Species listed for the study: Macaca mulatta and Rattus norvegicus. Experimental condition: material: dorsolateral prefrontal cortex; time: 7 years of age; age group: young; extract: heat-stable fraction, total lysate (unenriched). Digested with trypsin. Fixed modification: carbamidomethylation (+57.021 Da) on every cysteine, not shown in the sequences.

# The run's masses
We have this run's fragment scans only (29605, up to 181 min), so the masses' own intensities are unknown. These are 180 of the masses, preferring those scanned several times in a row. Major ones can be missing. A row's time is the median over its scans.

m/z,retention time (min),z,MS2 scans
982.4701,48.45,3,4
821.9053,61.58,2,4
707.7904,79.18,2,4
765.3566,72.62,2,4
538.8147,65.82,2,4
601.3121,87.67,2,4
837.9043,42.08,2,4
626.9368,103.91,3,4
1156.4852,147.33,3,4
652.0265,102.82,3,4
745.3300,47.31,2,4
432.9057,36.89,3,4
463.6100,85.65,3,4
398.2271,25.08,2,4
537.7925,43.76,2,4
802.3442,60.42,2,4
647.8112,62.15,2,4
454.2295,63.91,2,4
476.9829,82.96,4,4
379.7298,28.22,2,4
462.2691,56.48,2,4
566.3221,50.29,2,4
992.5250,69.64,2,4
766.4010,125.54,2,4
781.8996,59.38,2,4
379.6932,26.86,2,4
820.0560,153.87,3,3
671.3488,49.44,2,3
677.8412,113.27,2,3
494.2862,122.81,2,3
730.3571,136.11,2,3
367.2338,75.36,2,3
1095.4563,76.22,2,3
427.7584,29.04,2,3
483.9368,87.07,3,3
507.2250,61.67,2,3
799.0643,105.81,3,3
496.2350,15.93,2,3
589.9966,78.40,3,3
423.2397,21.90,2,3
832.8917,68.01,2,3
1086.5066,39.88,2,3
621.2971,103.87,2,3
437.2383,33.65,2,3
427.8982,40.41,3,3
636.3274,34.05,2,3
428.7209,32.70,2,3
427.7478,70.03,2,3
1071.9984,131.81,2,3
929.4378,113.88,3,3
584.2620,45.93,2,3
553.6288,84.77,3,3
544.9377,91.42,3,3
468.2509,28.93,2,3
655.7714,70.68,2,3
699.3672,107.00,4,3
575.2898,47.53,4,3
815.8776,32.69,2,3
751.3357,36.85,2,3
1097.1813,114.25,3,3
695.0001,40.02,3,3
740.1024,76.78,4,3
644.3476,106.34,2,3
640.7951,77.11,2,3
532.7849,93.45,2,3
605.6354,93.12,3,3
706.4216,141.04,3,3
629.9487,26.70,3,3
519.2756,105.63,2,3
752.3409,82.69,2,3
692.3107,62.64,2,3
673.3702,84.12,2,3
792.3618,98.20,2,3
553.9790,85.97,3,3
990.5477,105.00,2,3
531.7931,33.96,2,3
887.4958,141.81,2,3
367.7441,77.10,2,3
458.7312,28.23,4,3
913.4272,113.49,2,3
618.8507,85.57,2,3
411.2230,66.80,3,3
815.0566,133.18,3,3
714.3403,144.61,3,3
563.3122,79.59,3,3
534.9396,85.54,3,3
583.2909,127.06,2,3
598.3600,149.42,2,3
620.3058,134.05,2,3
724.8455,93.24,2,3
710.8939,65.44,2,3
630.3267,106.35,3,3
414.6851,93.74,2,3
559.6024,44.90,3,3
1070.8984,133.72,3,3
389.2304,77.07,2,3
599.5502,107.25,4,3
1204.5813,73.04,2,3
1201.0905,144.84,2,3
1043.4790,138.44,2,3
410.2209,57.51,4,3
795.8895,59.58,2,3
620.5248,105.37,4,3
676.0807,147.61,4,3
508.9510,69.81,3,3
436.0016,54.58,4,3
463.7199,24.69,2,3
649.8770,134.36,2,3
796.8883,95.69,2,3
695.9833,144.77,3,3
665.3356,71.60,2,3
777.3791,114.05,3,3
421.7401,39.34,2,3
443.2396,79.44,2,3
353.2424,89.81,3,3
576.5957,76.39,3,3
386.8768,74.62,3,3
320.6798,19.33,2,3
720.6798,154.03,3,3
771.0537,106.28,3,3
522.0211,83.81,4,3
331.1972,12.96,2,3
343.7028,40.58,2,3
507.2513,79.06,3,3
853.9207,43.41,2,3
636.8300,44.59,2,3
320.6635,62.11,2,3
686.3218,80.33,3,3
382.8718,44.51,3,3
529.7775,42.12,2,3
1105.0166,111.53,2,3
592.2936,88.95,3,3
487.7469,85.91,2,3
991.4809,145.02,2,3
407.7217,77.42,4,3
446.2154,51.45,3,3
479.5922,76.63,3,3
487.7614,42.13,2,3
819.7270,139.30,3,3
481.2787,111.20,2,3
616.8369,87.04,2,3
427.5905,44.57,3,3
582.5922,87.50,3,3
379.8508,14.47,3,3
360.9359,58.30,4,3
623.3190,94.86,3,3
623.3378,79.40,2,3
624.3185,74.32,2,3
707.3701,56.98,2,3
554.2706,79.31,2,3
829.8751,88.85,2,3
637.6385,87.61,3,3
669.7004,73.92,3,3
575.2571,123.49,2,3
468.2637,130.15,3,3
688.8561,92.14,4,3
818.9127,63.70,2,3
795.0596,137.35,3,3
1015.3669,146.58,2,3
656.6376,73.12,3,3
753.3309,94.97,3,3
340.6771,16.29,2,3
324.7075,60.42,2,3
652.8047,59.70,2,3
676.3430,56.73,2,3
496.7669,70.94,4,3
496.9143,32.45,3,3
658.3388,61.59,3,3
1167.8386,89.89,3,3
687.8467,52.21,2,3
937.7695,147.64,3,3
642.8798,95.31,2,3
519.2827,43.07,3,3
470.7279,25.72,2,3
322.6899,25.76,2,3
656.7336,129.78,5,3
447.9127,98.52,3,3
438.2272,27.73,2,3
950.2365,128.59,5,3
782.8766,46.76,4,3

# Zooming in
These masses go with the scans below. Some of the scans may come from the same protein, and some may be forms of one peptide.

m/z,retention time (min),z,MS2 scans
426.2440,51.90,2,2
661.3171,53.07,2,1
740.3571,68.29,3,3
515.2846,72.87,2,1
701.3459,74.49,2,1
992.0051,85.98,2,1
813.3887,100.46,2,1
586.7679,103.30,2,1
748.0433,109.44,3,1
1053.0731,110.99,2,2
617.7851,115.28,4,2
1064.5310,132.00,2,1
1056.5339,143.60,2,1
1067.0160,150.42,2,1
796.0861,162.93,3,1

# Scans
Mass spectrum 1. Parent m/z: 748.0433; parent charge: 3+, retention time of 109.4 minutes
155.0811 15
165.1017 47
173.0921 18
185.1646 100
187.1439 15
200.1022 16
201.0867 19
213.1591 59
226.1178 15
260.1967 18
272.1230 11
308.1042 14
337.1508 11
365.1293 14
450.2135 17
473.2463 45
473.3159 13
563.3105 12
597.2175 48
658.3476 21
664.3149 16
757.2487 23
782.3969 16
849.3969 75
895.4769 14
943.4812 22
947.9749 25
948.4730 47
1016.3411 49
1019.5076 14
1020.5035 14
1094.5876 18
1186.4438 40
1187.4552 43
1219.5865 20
ID: SRTPGPWLQAEAVGQSSDDIK, 0.90
Source protein: WAS/WASL interacting protein family member 3 (WIPF3, A0A1D5RB54)
Ions assigned:
- 260.1967: y2
- 272.1230: internal AEA
- 664.3149: y6
- 782.3969: b7
- 849.3969: y8
- 895.4769: b8
- 948.4730: y9
- 1019.5076: y10
- 1020.5035: y10 iso1
- 1094.5876: b10
- 1219.5865: y12

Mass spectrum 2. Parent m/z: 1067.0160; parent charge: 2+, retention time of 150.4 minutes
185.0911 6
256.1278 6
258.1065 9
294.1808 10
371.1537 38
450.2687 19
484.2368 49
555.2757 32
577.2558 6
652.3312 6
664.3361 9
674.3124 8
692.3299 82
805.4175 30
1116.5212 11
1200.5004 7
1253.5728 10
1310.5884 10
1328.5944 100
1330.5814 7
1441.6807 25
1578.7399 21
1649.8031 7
ID: ASGVTEFLSHSTSSQPSPASR, 0.60
Source protein: MLX interacting protein (Mlxip, F1M051, Rattus norvegicus), if the peptide is right
Ions assigned:
- 185.0911: internal PS
- 256.1278: internal SPA
- 674.3124: b7-H2O
- 692.3299: b7
- 805.4175: b8
- 1116.5212: b11
- 1310.5884: y13-H2O
- 1328.5944: y13
- 1441.6807: y14

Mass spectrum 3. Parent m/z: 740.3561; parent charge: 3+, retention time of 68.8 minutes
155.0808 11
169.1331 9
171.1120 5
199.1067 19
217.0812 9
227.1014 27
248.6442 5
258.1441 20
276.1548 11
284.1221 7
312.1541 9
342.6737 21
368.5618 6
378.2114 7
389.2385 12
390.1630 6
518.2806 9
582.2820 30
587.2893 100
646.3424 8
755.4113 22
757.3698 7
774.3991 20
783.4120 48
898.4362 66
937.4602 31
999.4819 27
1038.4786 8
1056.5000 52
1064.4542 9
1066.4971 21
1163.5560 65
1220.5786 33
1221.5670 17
ID: RQTSGGPVDTGPEYQQELEK, 0.99
Source protein: ATP synthase peripheral stalk subunit F6, mitochondrial (ATP5PF, F7E138)
Ions assigned:
- 155.0808: internal GP
- 199.1067: internal PE-CO
- 217.0812: internal DT
- 227.1014: internal PE
- 258.1441: y2-H2O
- 276.1548: y2
- 284.1221: internal GPE
- 312.1541: internal PVD
- 342.6737: b7 2+
- 389.2385: y3
- 390.1630: internal PEY
- 518.2806: y4
- 582.2820: y9 2+
- 587.2893: b6
- 646.3424: y5
- 755.4113: a8
- 757.3698: y6-NH3
- 774.3991: y6
- 783.4120: b8
- 898.4362: b9
- 937.4602: y7
- 999.4819: b10
- 1056.5000: b11
- 1066.4971: y8
- 1163.5560: y9
- 1220.5786: y10

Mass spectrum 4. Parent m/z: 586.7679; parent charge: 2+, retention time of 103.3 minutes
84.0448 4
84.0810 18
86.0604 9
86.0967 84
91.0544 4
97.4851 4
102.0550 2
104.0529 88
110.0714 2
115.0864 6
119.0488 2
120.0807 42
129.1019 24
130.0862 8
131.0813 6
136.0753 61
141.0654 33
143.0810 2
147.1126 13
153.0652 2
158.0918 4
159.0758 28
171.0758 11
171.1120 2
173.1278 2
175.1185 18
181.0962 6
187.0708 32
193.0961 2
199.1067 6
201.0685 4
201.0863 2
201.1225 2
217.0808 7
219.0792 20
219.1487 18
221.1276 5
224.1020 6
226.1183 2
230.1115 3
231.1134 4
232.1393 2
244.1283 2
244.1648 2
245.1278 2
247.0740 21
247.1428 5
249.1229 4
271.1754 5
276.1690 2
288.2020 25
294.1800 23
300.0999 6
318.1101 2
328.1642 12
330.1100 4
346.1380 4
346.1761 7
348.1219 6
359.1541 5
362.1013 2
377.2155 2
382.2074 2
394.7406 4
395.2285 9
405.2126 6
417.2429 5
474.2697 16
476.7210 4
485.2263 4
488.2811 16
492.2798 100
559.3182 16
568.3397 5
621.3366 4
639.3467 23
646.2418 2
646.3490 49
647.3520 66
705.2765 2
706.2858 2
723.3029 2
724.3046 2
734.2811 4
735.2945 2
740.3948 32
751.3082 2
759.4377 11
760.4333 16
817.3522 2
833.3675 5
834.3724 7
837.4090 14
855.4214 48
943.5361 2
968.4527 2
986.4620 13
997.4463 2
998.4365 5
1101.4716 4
ID: ADMN[Deamidated]TFPTFK, 0.99
Source protein: ATP synthase peripheral stalk subunit F6, mitochondrial (ATP5PF, F7E138)
Ions assigned:
- 84.0810: imm(K-NH3)
- 104.0529: imm(M)
- 120.0807: imm(F)
- 129.1019: y1-H2O
- 130.0862: y1-NH3
- 147.1126: y1
- 159.0758: a2
- 171.1120: internal PT-CO
- 181.0962: internal PT-H2O
- 187.0708: b2
- 199.1067: internal PT
- 217.0808: internal N[Deamidated]T
- 219.0792: internal DM-CO
- 221.1276: internal TF-CO
- 231.1134: internal TF-H2O
- 245.1278: internal FP
- 247.0740: internal DM
- 249.1229: internal TF
- 276.1690: y2-H2O
- 294.1800: y2
- 300.0999: b3-H2O
- 318.1101: b3
- 328.1642: internal TFP-H2O
- 330.1100: internal MN[Deamidated]T-H2O
- 346.1761: internal TFP
- 348.1219: internal MN[Deamidated]T
- 362.1013: internal DMN[Deamidated]
- 377.2155: y3-H2O
- 395.2285: y3
- 474.2697: y4-H2O
- 485.2263: y8-NH3 2+
- 492.2798: y4
- 621.3366: y5-H2O
- 639.3467: y5
- 740.3948: y6
- 837.4090: y7-H2O
- 855.4214: y7
- 968.4527: y8-H2O
- 986.4620: y8

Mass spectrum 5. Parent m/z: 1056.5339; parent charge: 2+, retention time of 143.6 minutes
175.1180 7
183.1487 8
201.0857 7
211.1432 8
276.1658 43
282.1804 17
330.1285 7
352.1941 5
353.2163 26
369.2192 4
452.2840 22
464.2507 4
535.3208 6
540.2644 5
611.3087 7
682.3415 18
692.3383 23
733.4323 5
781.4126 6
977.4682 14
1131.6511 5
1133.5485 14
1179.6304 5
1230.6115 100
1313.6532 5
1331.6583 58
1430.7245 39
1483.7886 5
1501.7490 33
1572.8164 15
ID: AEEPLAAVTPGVGLDLGMDTR, 0.99
Source protein: Amphiphysin (AMPH, H9FT22)
Ions assigned:
- 175.1180: y1
- 183.1487: internal PL-CO
- 201.0857: b2
- 211.1432: internal PL
- 276.1658: y2
- 282.1804: internal PLA
- 330.1285: b3
- 353.2163: internal PLAA
- 452.2840: internal PLAAV
- 540.2644: b5
- 611.3087: b6
- 682.3415: b7
- 692.3383: y6
- 781.4126: b8
- 977.4682: y9
- 1133.5485: y11
- 1230.6115: y12
- 1313.6532: y13-H2O
- 1331.6583: y13
- 1430.7245: y14
- 1501.7490: y15
- 1572.8164: y16

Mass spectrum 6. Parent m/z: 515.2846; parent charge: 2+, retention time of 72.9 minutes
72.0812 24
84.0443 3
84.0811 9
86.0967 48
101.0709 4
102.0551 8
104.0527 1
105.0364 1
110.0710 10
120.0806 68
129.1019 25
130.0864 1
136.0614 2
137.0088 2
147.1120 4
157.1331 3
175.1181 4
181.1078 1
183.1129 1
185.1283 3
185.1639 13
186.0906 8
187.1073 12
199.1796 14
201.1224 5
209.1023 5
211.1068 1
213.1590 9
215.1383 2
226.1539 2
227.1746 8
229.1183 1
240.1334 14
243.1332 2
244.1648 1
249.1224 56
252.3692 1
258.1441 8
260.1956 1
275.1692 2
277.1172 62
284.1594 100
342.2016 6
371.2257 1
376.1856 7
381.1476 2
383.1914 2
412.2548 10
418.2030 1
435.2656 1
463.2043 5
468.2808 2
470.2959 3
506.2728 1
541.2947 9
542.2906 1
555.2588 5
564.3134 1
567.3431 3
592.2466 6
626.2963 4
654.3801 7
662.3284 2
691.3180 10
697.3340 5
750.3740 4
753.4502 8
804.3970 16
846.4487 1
ID: FEVIEKPPA, 0.99
Source protein: ATP synthase peripheral stalk subunit F6, mitochondrial (ATP5PF, F7E138)
Ions assigned:
- 72.0812: imm(V)
- 84.0443: imm(E-H2O)
- 84.0811: imm(K-NH3)
- 86.0967: imm(L/I)
- 102.0551: imm(E)
- 120.0806: imm(F)
- 185.1639: internal VI-CO
- 187.1073: y2
- 201.1224: internal EV-CO
- 211.1068: internal EV-H2O
- 213.1590: internal VI
- 215.1383: internal IE-CO
- 226.1539: internal KP
- 229.1183: internal EV
- 240.1334: internal EK-H2O
- 243.1332: internal IE
- 249.1224: a2
- 258.1441: internal EK
- 277.1172: b2
- 284.1594: y3
- 342.2016: internal EVI
- 371.2257: internal IEK
- 376.1856: b3
- 412.2548: y4
- 468.2808: internal IEKP
- 470.2959: internal VIEK
- 506.2728: parent-H2O 2+
- 541.2947: y5
- 654.3801: y6
- 753.4502: y7
Looks chimeric with: HALLEADVAAHQDR (3+), giving y1 175.1181, b2 209.1023, y3 418.2030, y4 555.2588, b5 564.3134, y5 626.2963, y6 697.3340, b7 750.3740

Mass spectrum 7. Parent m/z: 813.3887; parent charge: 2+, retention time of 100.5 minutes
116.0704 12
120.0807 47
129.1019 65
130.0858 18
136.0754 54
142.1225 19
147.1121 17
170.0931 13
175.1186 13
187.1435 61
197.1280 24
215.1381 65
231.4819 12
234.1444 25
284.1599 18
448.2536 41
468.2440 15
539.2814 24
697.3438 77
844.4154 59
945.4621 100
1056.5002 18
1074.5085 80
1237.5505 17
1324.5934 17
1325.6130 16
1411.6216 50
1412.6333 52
ID: LTSSYETFSAASFSK, 0.99
Source protein: Protocadherin 7 (PCDH7, I2CUP1)
Ions assigned:
- 120.0807: imm(F)
- 129.1019: y1-H2O
- 130.0858: y1-NH3
- 136.0754: imm(Y)
- 147.1121: y1
- 187.1435: a2
- 197.1280: b2-H2O
- 215.1381: b2
- 234.1444: y2
- 284.1599: b3-H2O
- 468.2440: y4
- 539.2814: y5
- 697.3438: y7
- 844.4154: y8
- 945.4621: y9
- 1056.5002: y10-H2O
- 1074.5085: y10
- 1237.5505: y11
- 1324.5934: y12
- 1411.6216: y13
- 1412.6333: y13 iso1

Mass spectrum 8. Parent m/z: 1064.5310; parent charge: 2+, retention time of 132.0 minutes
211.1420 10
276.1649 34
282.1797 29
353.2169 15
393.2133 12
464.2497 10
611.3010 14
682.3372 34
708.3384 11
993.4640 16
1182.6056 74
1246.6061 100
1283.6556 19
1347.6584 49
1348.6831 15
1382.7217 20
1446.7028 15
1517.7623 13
Against scan 5, this peptide measures about 15.99 Da heavier. The peaks in common include scan 5's b6, b7 and y2. Shifted by that mass: that scan's y6 to 708.3384, y9 to 993.4640, y12 to 1246.6061, y13 to 1347.6584, y14 to 1446.7028.
ID: AEEPLAAVTPGVGLDLGM[Oxidation]DTR, 0.90
Source protein: Amphiphysin (AMPH, H9FT22)
Ions assigned:
- 211.1420: internal PL
- 276.1649: y2
- 282.1797: internal PLA
- 353.2169: internal PLAA
- 611.3010: b6
- 682.3372: b7
- 708.3384: y6
- 993.4640: y9
- 1182.6056: y12-CH4SO
- 1246.6061: y12
- 1283.6556: y13-CH4SO
- 1347.6584: y13
- 1382.7217: y14-CH4SO
- 1446.7028: y14
- 1517.7623: y15

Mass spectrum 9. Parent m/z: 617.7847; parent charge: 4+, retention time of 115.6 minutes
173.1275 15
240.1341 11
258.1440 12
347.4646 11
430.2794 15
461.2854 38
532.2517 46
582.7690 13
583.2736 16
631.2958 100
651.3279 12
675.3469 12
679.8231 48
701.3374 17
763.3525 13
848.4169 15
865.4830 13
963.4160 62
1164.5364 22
ID: FTFHSVEDFPPPDEYKPCQK, 0.90
Source protein: WAS/WASL interacting protein family member 3 (WIPF3, A0A1D5RB54)
Ions assigned:
- 258.1440: y2-NH3
- 532.2517: y4
- 582.7690: y9 2+
- 583.2736: y9 2+ iso1
- 631.2958: y10 2+
- 679.8231: y11 2+
- 963.4160: b8
- 1164.5364: y9

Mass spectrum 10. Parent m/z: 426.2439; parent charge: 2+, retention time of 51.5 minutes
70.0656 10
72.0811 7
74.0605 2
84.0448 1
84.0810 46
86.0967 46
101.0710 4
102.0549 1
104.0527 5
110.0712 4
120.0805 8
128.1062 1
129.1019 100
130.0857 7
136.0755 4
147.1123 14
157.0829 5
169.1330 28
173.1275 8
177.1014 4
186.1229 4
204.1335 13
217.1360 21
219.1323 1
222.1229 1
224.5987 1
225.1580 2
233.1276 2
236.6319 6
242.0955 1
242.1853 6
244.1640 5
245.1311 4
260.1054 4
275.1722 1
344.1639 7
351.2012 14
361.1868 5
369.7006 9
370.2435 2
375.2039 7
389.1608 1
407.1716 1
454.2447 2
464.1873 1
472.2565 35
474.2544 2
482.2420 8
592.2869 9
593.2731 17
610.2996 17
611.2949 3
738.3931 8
ID: LKQMFGK, 0.99
Source protein: ATP synthase peripheral stalk subunit F6, mitochondrial (ATP5PF, F7E138)
Ions assigned:
- 84.0448: imm(Q-NH3)
- 84.0810: imm(K-NH3)
- 86.0967: imm(L/I)
- 101.0710: imm(Q)
- 104.0527: imm(M)
- 120.0805: imm(F)
- 129.1019: y1-H2O
- 130.0857: y1-NH3
- 147.1123: y1
- 186.1229: y2-H2O
- 204.1335: y2
- 225.1580: b2-NH3
- 242.1853: b2
- 351.2012: y3
- 361.1868: y6-NH3 2+
- 369.7006: y6 2+
- 370.2435: b3
- 407.1716: internal QMF
- 482.2420: y4
- 593.2731: y5-NH3
- 610.2996: y5
- 738.3931: y6

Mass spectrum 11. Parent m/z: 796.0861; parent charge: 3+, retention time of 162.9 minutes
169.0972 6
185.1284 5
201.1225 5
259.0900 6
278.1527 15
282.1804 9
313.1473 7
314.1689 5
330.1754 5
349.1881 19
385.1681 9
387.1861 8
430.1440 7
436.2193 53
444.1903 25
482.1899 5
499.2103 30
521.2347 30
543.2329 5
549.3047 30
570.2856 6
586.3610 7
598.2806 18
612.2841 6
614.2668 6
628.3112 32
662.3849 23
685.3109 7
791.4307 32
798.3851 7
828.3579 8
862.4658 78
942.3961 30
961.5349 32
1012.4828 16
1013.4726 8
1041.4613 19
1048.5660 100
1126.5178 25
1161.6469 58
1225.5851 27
ID: LAPASGMPTGENVISVAELISAMK, 0.99
Source protein: Mitochondrial proton/calcium exchanger protein (LETM1, H9FUB2)
Ions assigned:
- 169.0972: internal AP
- 185.1284: b2
- 201.1225: internal IS
- 278.1527: y2
- 282.1804: b3
- 313.1473: internal PASG
- 314.1689: internal AEL
- 349.1881: y3
- 385.1681: internal PTGE
- 387.1861: internal SVAE
- 436.2193: y4
- 444.1903: internal PASGM
- 499.2103: internal PTGEN
- 549.3047: y5
- 598.2806: internal PTGENV
- 628.3112: b7
- 662.3849: y6
- 791.4307: y7
- 862.4658: y8
- 961.5349: y9
- 1012.4828: b11
- 1048.5660: y10
- 1126.5178: b12
- 1161.6469: y11
- 1225.5851: b13

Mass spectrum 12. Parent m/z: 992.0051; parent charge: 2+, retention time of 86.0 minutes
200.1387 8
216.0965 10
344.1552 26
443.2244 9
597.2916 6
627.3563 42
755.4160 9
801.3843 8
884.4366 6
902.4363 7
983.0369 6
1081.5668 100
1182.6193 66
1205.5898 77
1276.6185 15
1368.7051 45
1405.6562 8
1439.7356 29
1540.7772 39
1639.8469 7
ID: SQQVTAWTPTQQPGGQLR, 0.99
Source protein: WAS/WASL interacting protein family member 3 (WIPF3, A0A1D5RB54)
Ions assigned:
- 216.0965: b2
- 344.1552: b3
- 443.2244: b4
- 597.2916: b6-H2O
- 627.3563: y6
- 755.4160: y7
- 801.3843: b7
- 884.4366: b8-H2O
- 902.4363: b8
- 1081.5668: y10
- 1182.6193: y11
- 1368.7051: y12
- 1439.7356: y13
- 1540.7772: y14
- 1639.8469: y15

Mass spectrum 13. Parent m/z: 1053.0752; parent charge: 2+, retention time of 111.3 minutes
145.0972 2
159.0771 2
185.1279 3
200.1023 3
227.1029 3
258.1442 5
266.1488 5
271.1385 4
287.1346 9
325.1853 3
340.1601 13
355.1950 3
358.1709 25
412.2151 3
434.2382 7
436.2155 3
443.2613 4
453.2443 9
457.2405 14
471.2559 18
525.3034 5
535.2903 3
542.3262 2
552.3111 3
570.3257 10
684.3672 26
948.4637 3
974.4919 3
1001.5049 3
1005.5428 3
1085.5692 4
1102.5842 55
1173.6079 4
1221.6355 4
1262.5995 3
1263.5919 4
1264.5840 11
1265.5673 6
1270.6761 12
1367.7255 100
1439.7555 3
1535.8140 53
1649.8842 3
ID: VSAQALPAPPAPPGSQTFLQK, 0.90
Source protein: WAS/WASL interacting protein family member 3 (WIPF3, A0A1D5RB54)
Ions assigned:
- 159.0771: internal SA
- 185.1279: internal AL
- 200.1023: internal AQ
- 258.1442: b3
- 266.1488: internal PAP
- 271.1385: internal AQA
- 287.1346: internal SAQ
- 358.1709: internal SAQA
- 434.2382: internal PAPPA
- 457.2405: b5
- 542.3262: a6
- 552.3111: b6-H2O
- 570.3257: b6
- 684.3672: y13 2+
- 1005.5428: y9
- 1085.5692: y10-NH3
- 1102.5842: y10
- 1173.6079: y11
- 1270.6761: y12
- 1367.7255: y13
- 1535.8140: y15

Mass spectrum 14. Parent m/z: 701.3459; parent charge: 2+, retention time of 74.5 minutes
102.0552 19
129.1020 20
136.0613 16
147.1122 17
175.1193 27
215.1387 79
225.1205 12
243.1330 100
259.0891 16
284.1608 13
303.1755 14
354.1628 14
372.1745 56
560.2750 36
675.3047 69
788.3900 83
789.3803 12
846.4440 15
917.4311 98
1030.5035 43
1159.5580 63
ID: LEELELDEQQR, 0.99
Source protein: Dual specificity mitogen-activated protein kinase kinase 1 (Map2k1, Q01986, Rattus norvegicus)
Ions assigned:
- 102.0552: imm(E)
- 175.1193: y1
- 215.1387: a2
- 225.1205: b2-H2O
- 243.1330: b2
- 303.1755: y2
- 354.1628: b3-H2O
- 372.1745: b3
- 560.2750: y4
- 675.3047: y5
- 788.3900: y6
- 917.4311: y7
- 1030.5035: y8
- 1159.5580: y9

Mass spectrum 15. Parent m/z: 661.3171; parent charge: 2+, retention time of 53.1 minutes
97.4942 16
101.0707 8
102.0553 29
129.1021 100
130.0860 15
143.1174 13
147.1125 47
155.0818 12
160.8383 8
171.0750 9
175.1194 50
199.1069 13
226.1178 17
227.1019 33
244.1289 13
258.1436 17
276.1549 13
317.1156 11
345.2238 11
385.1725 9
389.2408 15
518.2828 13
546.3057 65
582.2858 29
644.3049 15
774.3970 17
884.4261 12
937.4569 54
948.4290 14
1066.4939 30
Compared with scan 3, the neutral mass is about 897.43 Da lighter. The peaks in common include scan 3's y2, y3, y4, y6, y7, y8 and y9 2+.
ID: TGPEYQQELEK, 0.99
Source protein: ATP synthase peripheral stalk subunit F6, mitochondrial (ATP5PF, F7E138)
Ions assigned:
- 101.0707: imm(Q)
- 102.0553: imm(E)
- 129.1021: y1-H2O
- 130.0860: y1-NH3
- 147.1125: y1
- 258.1436: y2-H2O
- 276.1549: y2
- 385.1725: b4
- 389.2408: y3
- 518.2828: y4
- 582.2858: y9 2+
- 774.3970: y6
- 937.4569: y7
- 1066.4939: y8

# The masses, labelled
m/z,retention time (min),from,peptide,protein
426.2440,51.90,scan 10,LKQMFGK,ATP5PF
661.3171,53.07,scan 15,TGPEYQQELEK,ATP5PF
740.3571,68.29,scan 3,RQTSGGPVDTGPEYQQELEK,ATP5PF
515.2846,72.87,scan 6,FEVIEKPPA,ATP5PF
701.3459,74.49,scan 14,LEELELDEQQR,Map2k1
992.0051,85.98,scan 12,SQQVTAWTPTQQPGGQLR,WIPF3
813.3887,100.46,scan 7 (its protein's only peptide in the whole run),LTSSYETFSAASFSK,PCDH7 (rests on one peptide)
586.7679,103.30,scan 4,ADMN[Deamidated]TFPTFK,ATP5PF
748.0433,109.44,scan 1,SRTPGPWLQAEAVGQSSDDIK,WIPF3
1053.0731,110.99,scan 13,VSAQALPAPPAPPGSQTFLQK,WIPF3
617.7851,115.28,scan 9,FTFHSVEDFPPPDEYKPCQK,WIPF3
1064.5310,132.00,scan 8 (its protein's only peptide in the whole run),AEEPLAAVTPGVGLDLGM[Oxidation]DTR,AMPH (rests on one peptide)
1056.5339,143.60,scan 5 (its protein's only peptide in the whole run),AEEPLAAVTPGVGLDLGMDTR,AMPH (rests on one peptide)
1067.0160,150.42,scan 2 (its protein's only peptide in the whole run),ASGVTEFLSHSTSSQPSPASR (uncertain),"Mlxip, if the peptide is right (rests on one peptide)"
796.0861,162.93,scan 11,LAPASGMPTGENVISVAELISAMK,LETM1

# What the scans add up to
- Scans 1, 9, 12 and 13: 4 peptides of WAS/WASL interacting protein family member 3 (WIPF3, A0A1D5RB54). These scans cover residues 340-360, 392-409, 423-442 and 451-471 of its 483 residues.
- Scans 3, 4, 6, 10 and 15: 5 peptides of ATP synthase peripheral stalk subunit F6, mitochondrial (ATP5PF, F7E138). These scans cover residues 62-81, 86-102 and 108-116 of its 116 residues.